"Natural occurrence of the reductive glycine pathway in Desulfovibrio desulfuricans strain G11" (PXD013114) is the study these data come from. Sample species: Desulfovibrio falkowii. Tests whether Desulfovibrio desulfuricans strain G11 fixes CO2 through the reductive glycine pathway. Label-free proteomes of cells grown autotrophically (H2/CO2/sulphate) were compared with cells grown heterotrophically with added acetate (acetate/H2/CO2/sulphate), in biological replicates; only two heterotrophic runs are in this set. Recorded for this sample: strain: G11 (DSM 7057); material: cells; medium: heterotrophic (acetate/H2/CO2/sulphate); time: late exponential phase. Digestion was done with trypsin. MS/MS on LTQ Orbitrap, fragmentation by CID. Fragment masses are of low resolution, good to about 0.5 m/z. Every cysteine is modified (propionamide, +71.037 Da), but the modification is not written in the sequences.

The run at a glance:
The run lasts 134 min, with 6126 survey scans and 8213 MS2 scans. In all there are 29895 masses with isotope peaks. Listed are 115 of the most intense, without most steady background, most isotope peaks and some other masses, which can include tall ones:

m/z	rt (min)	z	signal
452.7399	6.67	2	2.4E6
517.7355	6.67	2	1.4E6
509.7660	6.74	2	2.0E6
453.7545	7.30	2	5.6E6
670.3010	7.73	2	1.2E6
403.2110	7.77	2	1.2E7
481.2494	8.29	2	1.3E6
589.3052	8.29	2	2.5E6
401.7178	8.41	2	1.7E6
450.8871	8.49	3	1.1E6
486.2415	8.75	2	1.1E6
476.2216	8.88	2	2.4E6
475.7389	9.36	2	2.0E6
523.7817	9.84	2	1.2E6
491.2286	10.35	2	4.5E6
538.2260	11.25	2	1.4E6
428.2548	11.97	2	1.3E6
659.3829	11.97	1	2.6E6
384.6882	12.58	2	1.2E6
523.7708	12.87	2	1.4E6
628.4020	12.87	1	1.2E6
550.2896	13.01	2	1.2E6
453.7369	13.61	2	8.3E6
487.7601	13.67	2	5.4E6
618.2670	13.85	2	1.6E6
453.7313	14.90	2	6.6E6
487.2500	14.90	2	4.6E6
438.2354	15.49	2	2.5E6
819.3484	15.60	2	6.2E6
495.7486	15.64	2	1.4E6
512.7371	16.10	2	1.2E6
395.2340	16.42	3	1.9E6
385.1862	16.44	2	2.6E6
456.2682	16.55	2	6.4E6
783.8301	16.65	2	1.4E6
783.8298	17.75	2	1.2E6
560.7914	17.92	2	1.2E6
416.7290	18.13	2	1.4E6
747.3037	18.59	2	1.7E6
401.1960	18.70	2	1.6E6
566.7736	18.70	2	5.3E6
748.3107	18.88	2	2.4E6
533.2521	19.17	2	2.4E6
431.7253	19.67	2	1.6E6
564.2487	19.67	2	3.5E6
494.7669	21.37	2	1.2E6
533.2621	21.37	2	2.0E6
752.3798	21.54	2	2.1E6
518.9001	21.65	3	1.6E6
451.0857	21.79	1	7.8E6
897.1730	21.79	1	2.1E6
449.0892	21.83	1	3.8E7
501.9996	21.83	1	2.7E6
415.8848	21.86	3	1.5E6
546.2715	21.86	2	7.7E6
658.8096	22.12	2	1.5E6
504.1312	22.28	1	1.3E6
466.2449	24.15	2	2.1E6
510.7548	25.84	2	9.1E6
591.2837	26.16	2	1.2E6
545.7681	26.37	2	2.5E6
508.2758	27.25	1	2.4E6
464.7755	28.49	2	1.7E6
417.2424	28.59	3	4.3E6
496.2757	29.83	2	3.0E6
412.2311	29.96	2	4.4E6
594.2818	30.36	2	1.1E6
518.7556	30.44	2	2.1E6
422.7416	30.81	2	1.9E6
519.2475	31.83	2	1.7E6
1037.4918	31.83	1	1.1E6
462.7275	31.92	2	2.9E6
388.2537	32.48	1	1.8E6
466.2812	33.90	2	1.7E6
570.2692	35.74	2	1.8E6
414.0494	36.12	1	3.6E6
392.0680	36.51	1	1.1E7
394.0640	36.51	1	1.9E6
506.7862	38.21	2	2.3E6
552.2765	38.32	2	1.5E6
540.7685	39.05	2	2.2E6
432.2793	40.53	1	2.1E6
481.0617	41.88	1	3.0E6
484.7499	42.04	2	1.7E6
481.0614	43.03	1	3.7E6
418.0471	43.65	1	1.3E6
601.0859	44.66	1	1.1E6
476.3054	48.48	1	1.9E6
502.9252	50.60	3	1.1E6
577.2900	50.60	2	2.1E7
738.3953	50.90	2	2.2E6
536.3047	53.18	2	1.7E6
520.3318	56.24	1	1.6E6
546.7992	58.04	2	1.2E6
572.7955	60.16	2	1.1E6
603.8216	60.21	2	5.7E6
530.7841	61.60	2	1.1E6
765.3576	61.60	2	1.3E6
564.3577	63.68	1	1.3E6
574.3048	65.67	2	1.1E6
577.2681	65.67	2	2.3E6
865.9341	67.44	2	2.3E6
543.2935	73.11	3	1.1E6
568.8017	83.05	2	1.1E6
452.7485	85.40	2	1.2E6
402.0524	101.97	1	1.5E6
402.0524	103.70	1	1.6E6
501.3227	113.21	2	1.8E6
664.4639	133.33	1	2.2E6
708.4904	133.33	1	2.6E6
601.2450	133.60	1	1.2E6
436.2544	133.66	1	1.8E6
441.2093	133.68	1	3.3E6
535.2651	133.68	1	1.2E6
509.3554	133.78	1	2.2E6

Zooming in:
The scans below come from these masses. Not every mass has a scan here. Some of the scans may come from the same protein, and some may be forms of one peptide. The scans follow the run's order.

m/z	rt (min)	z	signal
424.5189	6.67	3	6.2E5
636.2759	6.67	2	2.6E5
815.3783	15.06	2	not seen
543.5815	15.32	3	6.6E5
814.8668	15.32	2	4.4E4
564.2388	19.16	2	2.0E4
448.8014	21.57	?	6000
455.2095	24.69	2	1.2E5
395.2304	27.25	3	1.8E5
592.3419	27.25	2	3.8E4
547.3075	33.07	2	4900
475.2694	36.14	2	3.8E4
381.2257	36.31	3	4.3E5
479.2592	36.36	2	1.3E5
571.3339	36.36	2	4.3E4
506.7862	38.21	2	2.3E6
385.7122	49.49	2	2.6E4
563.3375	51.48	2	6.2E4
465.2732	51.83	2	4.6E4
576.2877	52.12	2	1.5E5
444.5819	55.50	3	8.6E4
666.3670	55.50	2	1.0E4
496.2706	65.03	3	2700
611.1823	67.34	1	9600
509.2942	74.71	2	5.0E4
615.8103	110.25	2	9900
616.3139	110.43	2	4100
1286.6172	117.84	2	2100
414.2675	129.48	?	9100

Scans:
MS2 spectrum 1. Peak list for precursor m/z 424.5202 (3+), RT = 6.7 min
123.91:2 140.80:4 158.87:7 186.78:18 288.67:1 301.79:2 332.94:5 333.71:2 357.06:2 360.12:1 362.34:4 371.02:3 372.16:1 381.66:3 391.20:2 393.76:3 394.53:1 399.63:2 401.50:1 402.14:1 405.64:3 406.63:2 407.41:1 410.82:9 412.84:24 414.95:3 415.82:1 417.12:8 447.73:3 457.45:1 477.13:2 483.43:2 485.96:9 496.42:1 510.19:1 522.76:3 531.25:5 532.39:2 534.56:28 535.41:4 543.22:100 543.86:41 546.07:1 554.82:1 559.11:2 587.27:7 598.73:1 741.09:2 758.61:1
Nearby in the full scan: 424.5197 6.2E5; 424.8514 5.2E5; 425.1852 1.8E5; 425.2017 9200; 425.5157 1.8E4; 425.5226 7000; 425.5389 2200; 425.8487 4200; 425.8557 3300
Proposed sequence: GEDGHNMNGAAAK (99%)
Protein: Adenylyl-sulfate reductase subunit alpha (aprA, A0ABQ0E4A1)
Peak labels:
- 158.87: a_2
- 186.78: b_2
- 371.02: b_7²⁺
- 405.64: y_12³⁺
- 417.12: y_5
- 485.96: y_10²⁺
- 531.25: y_6
- 532.39: y_6 13C
- 534.56: y_11-H2O²⁺ or y_11-NH3²⁺
- 543.22: y_11²⁺

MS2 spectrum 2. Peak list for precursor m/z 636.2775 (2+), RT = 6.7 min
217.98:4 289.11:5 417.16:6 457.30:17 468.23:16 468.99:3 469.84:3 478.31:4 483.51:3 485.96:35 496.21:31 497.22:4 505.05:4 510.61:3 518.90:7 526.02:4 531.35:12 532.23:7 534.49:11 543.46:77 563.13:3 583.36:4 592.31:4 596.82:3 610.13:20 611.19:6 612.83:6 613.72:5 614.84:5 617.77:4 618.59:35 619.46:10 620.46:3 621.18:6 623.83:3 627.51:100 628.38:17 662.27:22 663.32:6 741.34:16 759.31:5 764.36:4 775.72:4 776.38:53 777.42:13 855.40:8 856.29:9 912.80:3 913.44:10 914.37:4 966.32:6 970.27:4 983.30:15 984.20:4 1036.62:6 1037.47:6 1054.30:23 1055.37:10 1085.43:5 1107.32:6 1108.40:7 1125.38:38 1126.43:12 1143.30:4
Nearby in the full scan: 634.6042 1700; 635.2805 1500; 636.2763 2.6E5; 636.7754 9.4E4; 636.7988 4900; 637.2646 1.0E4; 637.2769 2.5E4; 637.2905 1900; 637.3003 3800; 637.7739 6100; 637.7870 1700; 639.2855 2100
The same neutral mass as scan 1, in a different charge state and at about the same time. Recurring here: that scan's y_5, y_6, y_10²⁺ and y_11²⁺.
Proposed sequence: GEDGHNMNGAAAK (99%)
Protein: Adenylyl-sulfate reductase subunit alpha (aprA, A0ABQ0E4A1)
Peak labels:
- 217.98: y_2
- 289.11: y_3
- 417.16: y_5
- 457.30: y_9²⁺
- 468.23: a_5
- 478.31: b_5-H2O
- 485.96: y_10²⁺
- 496.21: b_5
- 497.22: b_5 13C
- 531.35: y_6
- 534.49: y_11-H2O²⁺
- 543.46: y_11²⁺
- 592.31: b_6-H2O
- 610.13: b_6
- 611.19: b_6 13C
- 627.51: p-H2O²⁺
- 662.27: y_7
- 663.32: y_7 13C
- 741.34: b_7
- 759.31: y_8-NH3
- 776.38: y_8
- 777.42: y_8 13C
- 855.40: b_8
- 913.44: y_9
- 914.37: y_9 13C
- 966.32: b_10-NH3
- 983.30: b_10
- 984.20: b_10 13C
- 1054.30: b_11
- 1055.37: b_11 13C
- 1085.43: y_11
- 1107.32: b_12-H2O
- 1108.40: b_12-NH3
- 1125.38: b_12
- 1126.43: b_12 13C

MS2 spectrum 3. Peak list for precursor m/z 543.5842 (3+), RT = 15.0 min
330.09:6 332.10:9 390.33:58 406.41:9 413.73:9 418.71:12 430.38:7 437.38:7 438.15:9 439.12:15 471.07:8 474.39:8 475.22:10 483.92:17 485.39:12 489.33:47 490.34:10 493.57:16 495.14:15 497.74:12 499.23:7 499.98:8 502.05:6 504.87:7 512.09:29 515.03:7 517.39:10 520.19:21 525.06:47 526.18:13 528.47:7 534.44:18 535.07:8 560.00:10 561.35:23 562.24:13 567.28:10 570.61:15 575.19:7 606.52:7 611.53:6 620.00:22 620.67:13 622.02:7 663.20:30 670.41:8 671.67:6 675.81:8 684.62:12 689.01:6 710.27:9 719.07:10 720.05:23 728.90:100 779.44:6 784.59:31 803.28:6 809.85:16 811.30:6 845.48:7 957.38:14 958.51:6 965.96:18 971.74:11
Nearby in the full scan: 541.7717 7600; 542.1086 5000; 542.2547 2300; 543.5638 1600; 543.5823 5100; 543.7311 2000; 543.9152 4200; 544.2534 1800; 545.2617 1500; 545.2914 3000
Proposed sequence: ATNSKGEDYCVTNR (99%)
Protein: Adenylyl-sulfate reductase subunit alpha (aprA, A0ABQ0E4A1)
Peak labels:
- 390.33: y_3
- 483.92: b_9²⁺
- 489.33: y_4
- 490.34: y_4 13C
- 502.05: b_5
- 570.61: b_10²⁺
- 663.20: y_5
- 728.90: y_12²⁺
- 779.44: y_13²⁺
- 803.28: b_8

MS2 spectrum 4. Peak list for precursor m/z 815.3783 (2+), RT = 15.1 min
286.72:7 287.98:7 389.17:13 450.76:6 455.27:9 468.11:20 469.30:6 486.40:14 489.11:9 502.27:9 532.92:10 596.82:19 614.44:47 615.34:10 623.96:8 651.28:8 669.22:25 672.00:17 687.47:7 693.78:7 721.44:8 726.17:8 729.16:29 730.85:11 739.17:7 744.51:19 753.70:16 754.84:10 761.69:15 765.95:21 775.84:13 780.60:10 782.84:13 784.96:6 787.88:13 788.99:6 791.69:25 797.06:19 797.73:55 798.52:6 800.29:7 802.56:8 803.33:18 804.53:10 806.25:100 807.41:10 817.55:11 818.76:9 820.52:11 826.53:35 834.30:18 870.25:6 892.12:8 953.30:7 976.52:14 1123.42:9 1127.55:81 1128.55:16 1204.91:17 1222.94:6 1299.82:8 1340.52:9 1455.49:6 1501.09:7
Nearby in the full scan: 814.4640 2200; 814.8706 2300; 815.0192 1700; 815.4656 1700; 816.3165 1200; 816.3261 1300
Proposed sequence: ATNSKGEDYCVTNR with an M+1 precursor (60%)
Protein: Adenylyl-sulfate reductase subunit alpha (aprA, A0ABQ0E4A1), if the peptide is right
Peak labels:
- 489.11: y_4
- 502.27: b_5
- 672.00: y_11²⁺
- 729.16: y_12²⁺
- 803.33: b_8
- 806.25: p-H2O²⁺
- 826.53: y_6
- 1123.42: b_10-NH3
- 1127.55: y_9
- 1128.55: y_9 13C
- 1340.52: b_12

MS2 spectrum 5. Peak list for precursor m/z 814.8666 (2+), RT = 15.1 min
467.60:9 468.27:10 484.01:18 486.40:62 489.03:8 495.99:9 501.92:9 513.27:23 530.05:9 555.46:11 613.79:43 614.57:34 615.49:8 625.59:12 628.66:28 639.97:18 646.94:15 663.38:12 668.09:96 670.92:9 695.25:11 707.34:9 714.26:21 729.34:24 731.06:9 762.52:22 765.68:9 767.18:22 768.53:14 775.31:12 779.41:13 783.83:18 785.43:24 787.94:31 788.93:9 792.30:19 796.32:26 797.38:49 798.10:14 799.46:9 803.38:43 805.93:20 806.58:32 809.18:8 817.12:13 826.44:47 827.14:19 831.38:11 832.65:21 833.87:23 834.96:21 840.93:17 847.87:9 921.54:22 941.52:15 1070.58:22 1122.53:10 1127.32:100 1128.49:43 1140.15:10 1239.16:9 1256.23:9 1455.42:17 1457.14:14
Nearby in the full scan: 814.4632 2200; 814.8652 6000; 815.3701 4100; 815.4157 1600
Same neutral mass as scan 3, at another charge and at about the same time. Recurring here: scan 3's b_8, y_5 and y_13²⁺.
Proposed sequence: ATNSKGEDYCVTNR (99%)
Protein: Adenylyl-sulfate reductase subunit alpha (aprA, A0ABQ0E4A1)
Peak labels:
- 663.38: y_5
- 779.41: y_13²⁺
- 785.43: b_8-H2O
- 803.38: b_8
- 805.93: p-H2O²⁺
- 826.44: y_6
- 941.52: y_7
- 1070.58: y_8
- 1122.53: b_10-H2O
- 1127.32: y_9
- 1128.49: y_9 13C

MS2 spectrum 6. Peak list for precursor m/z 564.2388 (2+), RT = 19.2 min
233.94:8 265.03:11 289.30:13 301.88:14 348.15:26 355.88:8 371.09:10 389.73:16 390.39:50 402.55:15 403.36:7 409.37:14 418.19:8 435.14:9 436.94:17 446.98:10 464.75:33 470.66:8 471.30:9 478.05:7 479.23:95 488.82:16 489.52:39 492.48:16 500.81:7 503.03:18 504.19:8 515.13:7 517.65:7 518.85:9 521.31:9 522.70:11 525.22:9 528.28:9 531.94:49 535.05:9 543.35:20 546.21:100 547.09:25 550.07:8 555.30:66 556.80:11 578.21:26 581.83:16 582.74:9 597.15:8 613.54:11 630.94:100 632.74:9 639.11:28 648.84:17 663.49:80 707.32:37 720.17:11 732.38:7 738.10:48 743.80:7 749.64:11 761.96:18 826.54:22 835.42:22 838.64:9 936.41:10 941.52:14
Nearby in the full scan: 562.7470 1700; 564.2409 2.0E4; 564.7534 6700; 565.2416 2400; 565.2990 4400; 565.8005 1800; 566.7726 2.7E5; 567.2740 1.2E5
Relative to scan 5, this peptide measures about 501.26 Da lighter. Recurring here: scan 5's y_5, y_6 and y_7.
Proposed sequence: GEDYCVTNR (90%)
Protein: Adenylyl-sulfate reductase subunit alpha (aprA, A0ABQ0E4A1)
Peak labels:
- 289.30: y_2
- 390.39: y_3
- 471.30: y_7²⁺ or y_4-H2O
- 489.52: y_4
- 555.30: p-H2O²⁺
- 639.11: b_5
- 663.49: y_5
- 738.10: b_6
- 826.54: y_6
- 936.41: b_8-NH3
- 941.52: y_7

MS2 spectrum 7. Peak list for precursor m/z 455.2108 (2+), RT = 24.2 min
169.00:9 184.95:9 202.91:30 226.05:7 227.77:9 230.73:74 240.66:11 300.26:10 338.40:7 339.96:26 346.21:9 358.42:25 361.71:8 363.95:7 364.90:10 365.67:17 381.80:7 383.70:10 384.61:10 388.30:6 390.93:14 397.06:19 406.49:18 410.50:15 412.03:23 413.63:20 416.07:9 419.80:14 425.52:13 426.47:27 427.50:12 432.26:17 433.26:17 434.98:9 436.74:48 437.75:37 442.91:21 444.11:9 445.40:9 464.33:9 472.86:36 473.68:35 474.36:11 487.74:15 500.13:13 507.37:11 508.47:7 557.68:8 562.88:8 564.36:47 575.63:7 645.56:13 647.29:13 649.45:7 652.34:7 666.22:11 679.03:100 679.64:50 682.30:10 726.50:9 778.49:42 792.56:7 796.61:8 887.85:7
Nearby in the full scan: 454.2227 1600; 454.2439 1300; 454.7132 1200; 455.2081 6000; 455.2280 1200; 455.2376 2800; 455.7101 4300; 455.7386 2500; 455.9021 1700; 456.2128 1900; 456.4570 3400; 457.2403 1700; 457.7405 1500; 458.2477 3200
Proposed sequence: MVDPEYR (95%)
Protein: Pirin family protein (Defa_14880, A0ABQ0E8Y3)
Peak labels:
- 202.91: a_2
- 346.21: b_3
- 442.91: b_4
- 444.11: b_4 13C
- 564.36: y_4
- 679.03: y_5
- 778.49: y_6

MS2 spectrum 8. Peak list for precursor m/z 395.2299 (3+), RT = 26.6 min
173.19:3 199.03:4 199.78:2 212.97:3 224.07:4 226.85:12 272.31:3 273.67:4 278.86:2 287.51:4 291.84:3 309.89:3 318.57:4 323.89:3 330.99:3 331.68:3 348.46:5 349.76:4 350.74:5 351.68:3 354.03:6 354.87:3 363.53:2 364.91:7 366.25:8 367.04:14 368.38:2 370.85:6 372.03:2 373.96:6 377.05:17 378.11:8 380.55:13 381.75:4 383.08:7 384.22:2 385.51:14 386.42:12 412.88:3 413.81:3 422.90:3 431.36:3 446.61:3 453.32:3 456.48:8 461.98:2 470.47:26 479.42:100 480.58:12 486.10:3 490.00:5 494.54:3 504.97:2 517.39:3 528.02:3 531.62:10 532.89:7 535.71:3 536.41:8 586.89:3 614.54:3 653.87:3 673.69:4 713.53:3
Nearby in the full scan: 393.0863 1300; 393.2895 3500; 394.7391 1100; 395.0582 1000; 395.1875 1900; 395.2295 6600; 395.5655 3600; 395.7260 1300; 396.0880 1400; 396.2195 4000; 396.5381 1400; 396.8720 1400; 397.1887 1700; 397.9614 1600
Proposed sequence: LLLDKNTPNR (98%)
Protein: Adenylyl-sulfate reductase subunit alpha (aprA, A0ABQ0E4A1)
Peak labels:
- 479.42: y_8²⁺

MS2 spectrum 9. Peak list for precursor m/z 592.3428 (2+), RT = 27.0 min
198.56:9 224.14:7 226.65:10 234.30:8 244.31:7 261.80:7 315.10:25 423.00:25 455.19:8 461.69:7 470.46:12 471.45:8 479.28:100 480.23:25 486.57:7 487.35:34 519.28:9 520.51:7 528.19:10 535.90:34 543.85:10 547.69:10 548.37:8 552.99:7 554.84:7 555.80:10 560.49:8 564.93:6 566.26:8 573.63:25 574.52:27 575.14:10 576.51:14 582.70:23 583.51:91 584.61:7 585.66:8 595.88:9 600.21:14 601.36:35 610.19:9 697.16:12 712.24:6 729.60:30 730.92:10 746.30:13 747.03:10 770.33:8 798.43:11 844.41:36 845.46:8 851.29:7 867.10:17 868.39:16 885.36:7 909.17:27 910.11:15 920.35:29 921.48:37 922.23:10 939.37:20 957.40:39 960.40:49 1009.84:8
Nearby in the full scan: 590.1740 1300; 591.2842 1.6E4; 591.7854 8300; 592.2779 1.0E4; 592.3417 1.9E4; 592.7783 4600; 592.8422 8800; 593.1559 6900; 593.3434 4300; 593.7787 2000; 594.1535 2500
Proposed sequence: LLLDKNTPNR (99%)
Protein: Adenylyl-sulfate reductase subunit alpha (aprA, A0ABQ0E4A1)
Peak labels:
- 423.00: y_7²⁺
- 455.19: b_4
- 479.28: y_8²⁺
- 487.35: y_4
- 535.90: y_9²⁺
- 601.36: y_5
- 729.60: y_6
- 798.43: b_7
- 844.41: y_7
- 845.46: y_7 13C
- 957.40: y_8
- 1009.84: b_9

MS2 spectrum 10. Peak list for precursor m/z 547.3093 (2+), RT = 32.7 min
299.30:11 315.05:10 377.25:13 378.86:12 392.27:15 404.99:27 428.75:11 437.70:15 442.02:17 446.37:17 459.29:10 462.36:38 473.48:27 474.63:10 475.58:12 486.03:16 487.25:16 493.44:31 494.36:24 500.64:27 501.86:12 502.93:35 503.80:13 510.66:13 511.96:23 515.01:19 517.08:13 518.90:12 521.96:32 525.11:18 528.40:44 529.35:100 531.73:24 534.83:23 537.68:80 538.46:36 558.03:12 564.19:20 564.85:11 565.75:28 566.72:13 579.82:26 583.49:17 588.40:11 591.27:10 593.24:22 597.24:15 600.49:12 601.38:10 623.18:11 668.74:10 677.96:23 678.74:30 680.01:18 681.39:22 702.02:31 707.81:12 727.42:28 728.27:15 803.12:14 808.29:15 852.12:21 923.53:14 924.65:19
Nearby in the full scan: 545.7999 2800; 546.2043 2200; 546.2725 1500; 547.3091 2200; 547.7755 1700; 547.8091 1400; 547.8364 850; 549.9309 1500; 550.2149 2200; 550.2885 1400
Proposed sequence: AVDGAGVHLVR (90%)
Protein: Pirin family protein (Defa_14880, A0ABQ0E8Y3)
Peak labels:
- 404.99: y_8²⁺
- 462.36: y_9²⁺
- 511.96: y_10²⁺
- 808.29: y_8
- 923.53: y_9

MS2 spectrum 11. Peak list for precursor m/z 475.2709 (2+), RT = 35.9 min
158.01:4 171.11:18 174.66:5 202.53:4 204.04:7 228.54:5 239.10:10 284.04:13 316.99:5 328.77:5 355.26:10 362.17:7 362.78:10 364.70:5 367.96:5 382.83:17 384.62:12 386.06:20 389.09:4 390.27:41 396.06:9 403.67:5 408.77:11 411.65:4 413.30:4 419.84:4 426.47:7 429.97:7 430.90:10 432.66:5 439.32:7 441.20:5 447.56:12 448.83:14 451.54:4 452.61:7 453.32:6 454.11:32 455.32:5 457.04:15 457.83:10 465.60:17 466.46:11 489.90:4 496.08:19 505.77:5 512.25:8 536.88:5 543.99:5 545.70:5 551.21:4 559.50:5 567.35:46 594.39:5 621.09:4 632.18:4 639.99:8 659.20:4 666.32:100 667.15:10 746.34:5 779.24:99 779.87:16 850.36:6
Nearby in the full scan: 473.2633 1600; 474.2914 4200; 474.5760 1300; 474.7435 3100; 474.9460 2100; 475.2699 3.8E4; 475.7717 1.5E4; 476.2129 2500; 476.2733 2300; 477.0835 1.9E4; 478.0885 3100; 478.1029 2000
Proposed sequence: VAIVAGEYK (99%)
Protein: Pirin family protein (Defa_14880, A0ABQ0E8Y3)
Peak labels:
- 171.11: b_2
- 284.04: b_3
- 390.27: y_7²⁺
- 454.11: b_5
- 496.08: y_4
- 567.35: y_5
- 639.99: b_7
- 666.32: y_6
- 667.15: y_6 13C
- 779.24: y_7
- 850.36: y_8

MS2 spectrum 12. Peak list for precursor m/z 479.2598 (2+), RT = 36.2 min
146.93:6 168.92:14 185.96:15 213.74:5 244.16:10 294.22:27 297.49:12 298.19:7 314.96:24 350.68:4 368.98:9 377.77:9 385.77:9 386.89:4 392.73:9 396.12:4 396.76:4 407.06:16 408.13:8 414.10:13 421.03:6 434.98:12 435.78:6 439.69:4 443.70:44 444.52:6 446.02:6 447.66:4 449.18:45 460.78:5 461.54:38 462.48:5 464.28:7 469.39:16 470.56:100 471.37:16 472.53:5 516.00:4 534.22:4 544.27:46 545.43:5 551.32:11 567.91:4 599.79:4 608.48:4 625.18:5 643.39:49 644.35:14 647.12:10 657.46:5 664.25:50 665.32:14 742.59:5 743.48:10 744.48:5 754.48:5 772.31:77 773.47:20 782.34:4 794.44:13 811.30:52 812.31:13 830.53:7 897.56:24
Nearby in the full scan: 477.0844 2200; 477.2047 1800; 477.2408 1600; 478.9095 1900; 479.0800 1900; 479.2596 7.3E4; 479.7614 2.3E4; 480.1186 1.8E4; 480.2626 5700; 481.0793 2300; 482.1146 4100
Proposed sequence: ANEVHIFK (99%)
Protein: Adenylyl-sulfate reductase subunit alpha (aprA, A0ABQ0E4A1)
Peak labels:
- 146.93: y_1
- 168.92: b_2-NH3
- 185.96: b_2
- 294.22: y_2
- 314.96: b_3
- 377.77: y_6-H2O²⁺
- 396.12: b_4-H2O
- 407.06: y_3
- 414.10: b_4
- 443.70: y_7²⁺
- 470.56: p-H2O²⁺
- 534.22: b_5-NH3
- 544.27: y_4
- 545.43: y_4 13C
- 643.39: y_5
- 644.35: y_5 13C
- 647.12: b_6-NH3
- 664.25: b_6
- 665.32: b_6 13C
- 772.31: y_6
- 773.47: y_6 13C
- 811.30: b_7
- 812.31: b_7 13C

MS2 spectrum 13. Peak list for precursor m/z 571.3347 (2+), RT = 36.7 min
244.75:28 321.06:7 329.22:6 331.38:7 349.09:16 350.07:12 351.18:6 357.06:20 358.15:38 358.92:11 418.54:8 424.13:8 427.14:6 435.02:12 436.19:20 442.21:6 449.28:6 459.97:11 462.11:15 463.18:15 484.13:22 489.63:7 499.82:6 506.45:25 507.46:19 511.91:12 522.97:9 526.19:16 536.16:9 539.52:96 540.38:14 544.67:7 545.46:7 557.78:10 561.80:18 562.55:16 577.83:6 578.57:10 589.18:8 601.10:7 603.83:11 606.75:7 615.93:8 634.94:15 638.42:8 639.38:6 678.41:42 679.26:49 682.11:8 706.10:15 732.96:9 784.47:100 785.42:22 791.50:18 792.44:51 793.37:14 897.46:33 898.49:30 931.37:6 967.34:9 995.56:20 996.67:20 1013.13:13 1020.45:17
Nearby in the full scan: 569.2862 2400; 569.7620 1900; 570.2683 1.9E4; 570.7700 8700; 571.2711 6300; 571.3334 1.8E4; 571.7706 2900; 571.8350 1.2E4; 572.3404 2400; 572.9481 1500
Proposed sequence: PM(ox)IPVKEAIK (99%)
Protein: Adenylyl-sulfate reductase subunit alpha (aprA, A0ABQ0E4A1)
Peak labels:
- 331.38: y_3
- 358.15: b_3
- 427.14: a_4
- 442.21: y_4-H2O
- 449.28: y_8²⁺
- 522.97: y_9²⁺
- 562.55: p-H2O²⁺
- 784.47: y_7
- 785.42: y_7 13C
- 897.46: y_8
- 995.56: b_9

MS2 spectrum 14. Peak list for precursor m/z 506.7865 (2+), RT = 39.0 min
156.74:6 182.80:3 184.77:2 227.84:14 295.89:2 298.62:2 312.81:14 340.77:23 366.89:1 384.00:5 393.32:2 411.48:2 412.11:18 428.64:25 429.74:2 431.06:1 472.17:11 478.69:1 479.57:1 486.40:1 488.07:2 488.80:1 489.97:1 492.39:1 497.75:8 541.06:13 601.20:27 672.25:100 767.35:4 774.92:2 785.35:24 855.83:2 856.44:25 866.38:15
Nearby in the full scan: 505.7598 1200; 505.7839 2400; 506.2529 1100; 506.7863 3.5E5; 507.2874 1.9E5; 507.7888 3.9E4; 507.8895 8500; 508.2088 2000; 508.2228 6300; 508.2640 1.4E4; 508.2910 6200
Proposed sequence: GVAIAEPEVK (99%)
Protein: Adenylyl-sulfate reductase subunit alpha (aprA, A0ABQ0E4A1)
Peak labels:
- 227.84: b_3
- 393.32: y_7²⁺
- 412.11: b_5
- 428.64: y_8²⁺
- 472.17: y_4
- 497.75: p-H2O²⁺
- 541.06: b_6
- 601.20: y_5
- 672.25: y_6
- 785.35: y_7
- 856.44: y_8
- 866.38: b_9

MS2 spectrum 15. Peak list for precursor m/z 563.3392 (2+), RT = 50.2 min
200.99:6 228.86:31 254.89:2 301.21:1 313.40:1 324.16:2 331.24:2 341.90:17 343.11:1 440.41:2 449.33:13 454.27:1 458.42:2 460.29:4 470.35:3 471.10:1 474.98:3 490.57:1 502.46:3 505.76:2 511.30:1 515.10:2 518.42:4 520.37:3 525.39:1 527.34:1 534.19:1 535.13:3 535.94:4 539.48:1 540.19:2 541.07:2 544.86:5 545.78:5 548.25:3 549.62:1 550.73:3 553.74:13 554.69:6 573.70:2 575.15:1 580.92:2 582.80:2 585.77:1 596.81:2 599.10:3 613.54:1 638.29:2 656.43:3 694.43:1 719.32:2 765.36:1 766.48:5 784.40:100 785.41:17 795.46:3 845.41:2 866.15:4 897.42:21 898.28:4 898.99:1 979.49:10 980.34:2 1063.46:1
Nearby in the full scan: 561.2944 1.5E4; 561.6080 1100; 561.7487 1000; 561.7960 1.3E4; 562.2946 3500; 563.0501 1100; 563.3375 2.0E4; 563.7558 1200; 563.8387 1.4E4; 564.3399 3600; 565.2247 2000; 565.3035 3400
Compared with scan 13, this peptide measures about 15.99 Da lighter. Shared peaks include that scan's y_3, y_7, y_8 and y_8²⁺. Moved by the same mass: that scan's b_3 to 341.90, b_9 to 979.49.
Proposed sequence: PMIPVKEAIK (99%)
Protein: Adenylyl-sulfate reductase subunit alpha (aprA, A0ABQ0E4A1)
Peak labels:
- 200.99: a_2
- 228.86: b_2
- 331.24: y_3
- 341.90: b_3
- 449.33: y_8²⁺
- 460.29: y_4
- 638.29: a_6
- 766.48: y_7-H2O
- 784.40: y_7
- 785.41: y_7 13C
- 795.46: b_7
- 866.15: b_8
- 897.42: y_8
- 898.28: y_8 13C
- 979.49: b_9
- 980.34: b_9 13C

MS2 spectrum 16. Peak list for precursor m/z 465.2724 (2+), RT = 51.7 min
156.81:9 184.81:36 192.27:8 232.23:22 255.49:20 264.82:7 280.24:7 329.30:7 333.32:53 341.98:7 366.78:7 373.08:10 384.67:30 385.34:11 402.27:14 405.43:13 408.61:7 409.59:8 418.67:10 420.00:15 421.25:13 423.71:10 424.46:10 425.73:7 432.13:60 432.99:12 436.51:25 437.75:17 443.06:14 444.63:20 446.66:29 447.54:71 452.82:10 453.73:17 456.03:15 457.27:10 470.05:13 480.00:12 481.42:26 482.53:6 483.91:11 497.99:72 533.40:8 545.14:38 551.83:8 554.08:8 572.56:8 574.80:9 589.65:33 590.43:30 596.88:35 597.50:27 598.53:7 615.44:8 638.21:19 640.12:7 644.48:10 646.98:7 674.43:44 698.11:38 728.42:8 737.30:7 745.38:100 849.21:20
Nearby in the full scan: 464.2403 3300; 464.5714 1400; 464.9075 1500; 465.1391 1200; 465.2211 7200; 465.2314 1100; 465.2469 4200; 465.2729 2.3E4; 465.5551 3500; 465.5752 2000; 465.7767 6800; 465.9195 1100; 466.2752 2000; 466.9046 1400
Proposed sequence: AIAELVTGR (99%)
Protein: Pirin family protein (Defa_14880, A0ABQ0E8Y3)
Peak labels:
- 184.81: b_2
- 232.23: y_2
- 333.32: y_3
- 373.08: y_7²⁺
- 432.13: y_4
- 432.99: y_4 13C
- 456.03: p-H2O²⁺
- 497.99: b_5
- 545.14: y_5
- 674.43: y_6
- 698.11: b_7
- 737.30: b_8-H2O
- 745.38: y_7

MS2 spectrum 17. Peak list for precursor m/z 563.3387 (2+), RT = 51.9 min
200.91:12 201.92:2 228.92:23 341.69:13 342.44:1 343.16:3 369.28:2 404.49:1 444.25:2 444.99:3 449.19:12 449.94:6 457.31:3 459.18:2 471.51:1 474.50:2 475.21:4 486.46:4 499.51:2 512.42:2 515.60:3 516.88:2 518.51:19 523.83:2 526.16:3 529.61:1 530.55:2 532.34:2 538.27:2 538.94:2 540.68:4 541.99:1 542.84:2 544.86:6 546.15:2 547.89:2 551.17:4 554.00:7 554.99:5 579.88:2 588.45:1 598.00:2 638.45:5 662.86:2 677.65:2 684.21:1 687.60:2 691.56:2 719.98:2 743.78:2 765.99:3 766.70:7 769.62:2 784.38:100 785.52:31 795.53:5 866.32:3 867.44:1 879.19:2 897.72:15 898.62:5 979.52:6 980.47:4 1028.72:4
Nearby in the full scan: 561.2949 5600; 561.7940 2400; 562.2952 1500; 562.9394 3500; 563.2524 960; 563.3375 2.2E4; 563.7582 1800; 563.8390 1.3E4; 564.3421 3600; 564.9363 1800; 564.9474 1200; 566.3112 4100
The same precursor as scan 15, but 2 min later. Shared peaks include scan 15's b_2, b_7, b_8, b_9, y_7, y_8 and y_8²⁺.
Proposed sequence: PMIPVKEAIK (99%)
Protein: Adenylyl-sulfate reductase subunit alpha (aprA, A0ABQ0E4A1)
Peak labels:
- 200.91: a_2
- 228.92: b_2
- 449.19: y_8²⁺
- 538.27: b_5
- 784.38: y_7
- 785.52: y_7 13C
- 795.53: b_7
- 866.32: b_8
- 867.44: b_8 13C
- 897.72: y_8
- 898.62: y_8 13C
- 979.52: b_9
- 980.47: b_9 13C
- 1028.72: y_9

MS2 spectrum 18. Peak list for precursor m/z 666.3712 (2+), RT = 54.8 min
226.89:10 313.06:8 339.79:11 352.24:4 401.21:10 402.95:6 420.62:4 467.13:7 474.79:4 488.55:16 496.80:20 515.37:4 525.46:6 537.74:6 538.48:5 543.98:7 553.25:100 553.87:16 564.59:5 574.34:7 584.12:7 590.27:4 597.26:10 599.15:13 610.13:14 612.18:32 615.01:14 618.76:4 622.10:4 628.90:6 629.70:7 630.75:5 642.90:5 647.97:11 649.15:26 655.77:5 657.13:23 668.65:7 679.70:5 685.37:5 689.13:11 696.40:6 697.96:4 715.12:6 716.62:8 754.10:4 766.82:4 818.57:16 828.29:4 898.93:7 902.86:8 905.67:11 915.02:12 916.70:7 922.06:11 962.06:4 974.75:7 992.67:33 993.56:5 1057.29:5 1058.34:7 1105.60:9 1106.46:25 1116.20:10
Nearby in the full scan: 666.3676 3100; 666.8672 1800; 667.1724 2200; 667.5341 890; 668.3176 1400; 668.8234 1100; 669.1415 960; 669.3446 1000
Proposed sequence: ILLCDKASLER (99%)
Protein: Adenylyl-sulfate reductase subunit alpha (aprA, A0ABQ0E4A1)
Peak labels:
- 226.89: b_2
- 352.24: y_6²⁺
- 496.80: y_8²⁺
- 553.25: y_9²⁺
- 610.13: y_10²⁺
- 657.13: p-H2O²⁺
- 685.37: y_6-H2O
- 818.57: y_7
- 828.29: b_7
- 992.67: y_8
- 993.56: y_8 13C
- 1105.60: y_9

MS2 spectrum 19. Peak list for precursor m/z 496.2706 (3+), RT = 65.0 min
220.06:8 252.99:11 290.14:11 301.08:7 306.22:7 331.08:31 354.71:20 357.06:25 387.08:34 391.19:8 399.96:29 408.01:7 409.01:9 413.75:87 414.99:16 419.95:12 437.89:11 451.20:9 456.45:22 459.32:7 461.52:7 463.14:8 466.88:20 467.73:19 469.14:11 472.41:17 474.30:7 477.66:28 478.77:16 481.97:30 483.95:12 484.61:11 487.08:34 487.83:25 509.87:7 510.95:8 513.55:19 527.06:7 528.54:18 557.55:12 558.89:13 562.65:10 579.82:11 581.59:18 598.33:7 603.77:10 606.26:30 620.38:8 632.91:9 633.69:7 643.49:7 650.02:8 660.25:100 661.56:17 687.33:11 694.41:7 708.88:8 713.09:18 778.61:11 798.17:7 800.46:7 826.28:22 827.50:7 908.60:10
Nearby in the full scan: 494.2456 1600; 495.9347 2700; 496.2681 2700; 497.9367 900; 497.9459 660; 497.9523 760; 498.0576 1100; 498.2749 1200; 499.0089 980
Proposed sequence: GYAKGHVIPTCLR with an M+1 precursor (95%)
Protein: Adenylyl-sulfate reductase subunit alpha (aprA, A0ABQ0E4A1)
Peak labels:
- 331.08: y_5²⁺ or y_8-H2O³⁺
- 357.06: b_7²⁺
- 387.08: y_6²⁺
- 413.75: b_8²⁺
- 419.95: b_4
- 660.25: y_5
- 713.09: b_7
- 826.28: b_8

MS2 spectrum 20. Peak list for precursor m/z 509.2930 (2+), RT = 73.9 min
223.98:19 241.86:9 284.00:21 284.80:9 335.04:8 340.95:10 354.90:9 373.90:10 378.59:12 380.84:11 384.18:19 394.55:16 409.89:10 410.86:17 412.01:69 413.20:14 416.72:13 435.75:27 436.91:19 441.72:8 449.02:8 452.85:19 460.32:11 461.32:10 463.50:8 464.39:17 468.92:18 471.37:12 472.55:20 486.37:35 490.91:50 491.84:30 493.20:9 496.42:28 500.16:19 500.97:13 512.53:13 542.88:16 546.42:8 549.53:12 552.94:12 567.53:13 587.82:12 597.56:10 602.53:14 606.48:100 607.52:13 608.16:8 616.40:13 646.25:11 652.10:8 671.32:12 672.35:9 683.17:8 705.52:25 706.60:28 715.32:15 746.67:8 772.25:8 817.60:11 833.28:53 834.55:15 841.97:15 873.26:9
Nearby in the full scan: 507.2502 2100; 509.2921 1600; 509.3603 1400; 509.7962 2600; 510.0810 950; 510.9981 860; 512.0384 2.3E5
Proposed sequence: IAGAVGFNLR (99%)
Protein: Adenylyl-sulfate reductase subunit alpha (aprA, A0ABQ0E4A1)
Peak labels:
- 223.98: b_3-H2O
- 241.86: b_3
- 412.01: b_5
- 413.20: b_5 13C
- 452.85: y_9²⁺
- 500.16: p-H2O²⁺
- 606.48: y_5
- 607.52: y_5 13C
- 833.28: y_8

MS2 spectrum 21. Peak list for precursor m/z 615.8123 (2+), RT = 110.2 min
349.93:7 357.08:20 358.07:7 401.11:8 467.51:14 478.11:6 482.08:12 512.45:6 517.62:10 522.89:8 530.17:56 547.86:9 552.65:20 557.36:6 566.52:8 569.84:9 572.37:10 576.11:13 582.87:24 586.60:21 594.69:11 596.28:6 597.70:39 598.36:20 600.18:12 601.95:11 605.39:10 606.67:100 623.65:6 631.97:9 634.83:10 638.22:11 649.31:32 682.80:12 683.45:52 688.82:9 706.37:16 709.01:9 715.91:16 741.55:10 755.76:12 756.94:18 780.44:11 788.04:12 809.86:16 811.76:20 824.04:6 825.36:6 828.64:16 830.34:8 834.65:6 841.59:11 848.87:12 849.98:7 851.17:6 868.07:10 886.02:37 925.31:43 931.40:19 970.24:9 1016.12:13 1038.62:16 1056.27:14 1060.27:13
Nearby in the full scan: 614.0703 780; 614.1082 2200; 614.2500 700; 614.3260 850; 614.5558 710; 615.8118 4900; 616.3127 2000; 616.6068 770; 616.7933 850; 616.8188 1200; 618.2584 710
Proposed sequence: GIETFTYLMR (99%)
Protein: Pirin family protein (Defa_14880, A0ABQ0E8Y3)
Peak labels:
- 401.11: b_4
- 530.17: b_5-H2O
- 606.67: p-H2O²⁺
- 649.31: b_6
- 683.45: y_5
- 830.34: y_6
- 925.31: b_8
- 931.40: y_7
- 1056.27: b_9
- 1060.27: y_8

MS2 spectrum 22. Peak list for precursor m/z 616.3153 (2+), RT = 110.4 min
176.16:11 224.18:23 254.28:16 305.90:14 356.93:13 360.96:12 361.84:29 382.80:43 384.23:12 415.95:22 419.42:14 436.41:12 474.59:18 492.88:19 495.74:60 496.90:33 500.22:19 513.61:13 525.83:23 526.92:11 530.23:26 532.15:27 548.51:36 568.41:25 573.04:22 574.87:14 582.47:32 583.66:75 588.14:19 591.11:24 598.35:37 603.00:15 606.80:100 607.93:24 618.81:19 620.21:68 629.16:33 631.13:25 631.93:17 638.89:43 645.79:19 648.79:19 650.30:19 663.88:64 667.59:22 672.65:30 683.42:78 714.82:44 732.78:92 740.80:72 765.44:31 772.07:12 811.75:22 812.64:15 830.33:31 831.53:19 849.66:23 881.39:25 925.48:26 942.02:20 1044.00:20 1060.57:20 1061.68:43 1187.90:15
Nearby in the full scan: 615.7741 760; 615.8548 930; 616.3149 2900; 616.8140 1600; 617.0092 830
Proposed sequence: GIETFTYLMR with an M+1 precursor (99%)
Protein: Pirin family protein (Defa_14880, A0ABQ0E8Y3)
Peak labels:
- 415.95: y_6²⁺
- 419.42: y_3
- 530.23: b_5-H2O
- 548.51: b_5
- 582.47: y_4
- 606.80: p-H2O²⁺
- 683.42: y_5
- 830.33: y_6
- 925.48: b_8
- 1060.57: y_8

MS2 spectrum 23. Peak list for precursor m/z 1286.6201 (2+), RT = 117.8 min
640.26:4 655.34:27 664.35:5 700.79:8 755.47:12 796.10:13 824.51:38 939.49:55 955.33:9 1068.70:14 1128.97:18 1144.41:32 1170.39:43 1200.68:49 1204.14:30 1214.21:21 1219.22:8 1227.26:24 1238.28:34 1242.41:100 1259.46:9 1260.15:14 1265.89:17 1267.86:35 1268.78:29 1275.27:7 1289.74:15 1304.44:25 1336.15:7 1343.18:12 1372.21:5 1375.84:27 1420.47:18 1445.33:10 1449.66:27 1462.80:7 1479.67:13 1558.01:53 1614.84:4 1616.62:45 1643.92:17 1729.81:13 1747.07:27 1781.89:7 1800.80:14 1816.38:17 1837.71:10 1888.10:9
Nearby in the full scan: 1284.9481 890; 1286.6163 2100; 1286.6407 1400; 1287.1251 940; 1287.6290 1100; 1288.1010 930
Proposed sequence: SGAVAQGLSAINTYLGENSADDYVR with an M+1 precursor (99%)
Protein: Adenylyl-sulfate reductase subunit alpha (aprA, A0ABQ0E4A1)
Peak labels:
- 824.51: b_10-H2O
- 939.49: y_8
- 955.33: b_11
- 1128.97: y_21²⁺
- 1170.39: b_13
- 1214.21: y_23²⁺
- 1238.28: y_11
- 1242.41: y_24²⁺
- 1614.84: b_17-H2O
- 1616.62: y_14
- 1729.81: y_15
- 1800.80: y_16

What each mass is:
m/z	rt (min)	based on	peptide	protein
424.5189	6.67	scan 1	GEDGHNMNGAAAK	aprA
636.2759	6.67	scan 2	GEDGHNMNGAAAK	aprA
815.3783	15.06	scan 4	ATNSKGEDYCVTNR with an M+1 precursor (uncertain)	aprA, if the peptide is right
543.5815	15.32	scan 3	ATNSKGEDYCVTNR	aprA
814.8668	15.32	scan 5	ATNSKGEDYCVTNR	aprA
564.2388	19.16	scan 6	GEDYCVTNR	aprA
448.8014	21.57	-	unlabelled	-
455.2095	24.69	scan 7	MVDPEYR	Pirin family protein (A0ABQ0E8Y3)
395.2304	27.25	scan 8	LLLDKNTPNR	aprA
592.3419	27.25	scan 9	LLLDKNTPNR	aprA
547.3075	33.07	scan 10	AVDGAGVHLVR	Pirin family protein (A0ABQ0E8Y3)
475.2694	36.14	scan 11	VAIVAGEYK	Pirin family protein (A0ABQ0E8Y3)
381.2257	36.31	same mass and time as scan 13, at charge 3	PM(ox)IPVKEAIK	aprA
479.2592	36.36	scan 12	ANEVHIFK	aprA
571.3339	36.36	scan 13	PM(ox)IPVKEAIK	aprA
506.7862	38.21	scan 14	GVAIAEPEVK	aprA
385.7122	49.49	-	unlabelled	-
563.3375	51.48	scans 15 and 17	PMIPVKEAIK	aprA
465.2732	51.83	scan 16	AIAELVTGR	Pirin family protein (A0ABQ0E8Y3)
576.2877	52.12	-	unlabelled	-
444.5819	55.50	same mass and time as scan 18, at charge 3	ILLCDKASLER	aprA
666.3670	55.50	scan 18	ILLCDKASLER	aprA
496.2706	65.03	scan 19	GYAKGHVIPTCLR with an M+1 precursor	aprA
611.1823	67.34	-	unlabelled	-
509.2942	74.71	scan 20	IAGAVGFNLR	aprA
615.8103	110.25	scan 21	GIETFTYLMR	Pirin family protein (A0ABQ0E8Y3)
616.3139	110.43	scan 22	GIETFTYLMR with an M+1 precursor	Pirin family protein (A0ABQ0E8Y3)
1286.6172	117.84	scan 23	SGAVAQGLSAINTYLGENSADDYVR with an M+1 precursor	aprA
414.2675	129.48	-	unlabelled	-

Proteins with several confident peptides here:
- Scans 1, 2, 3, 5, 6, 8, 9, 12, 13, 14, 15, 17, 18, 19, 20 and 23: 11 peptides of Adenylyl-sulfate reductase subunit alpha (aprA, A0ABQ0E4A1). These scans cover residues 2-21, 54-89, 129-141, 194-221, 299-312 and 322-334 of its 662 residues. Scan 4 may belong here too.
- Scans 7, 10, 11, 16, 21 and 22: 5 peptides of Pirin family protein (Defa_14880, A0ABQ0E8Y3). These scans cover residues 5-13, 15-25, 63-72, 128-134 and 151-159 of its 286 residues.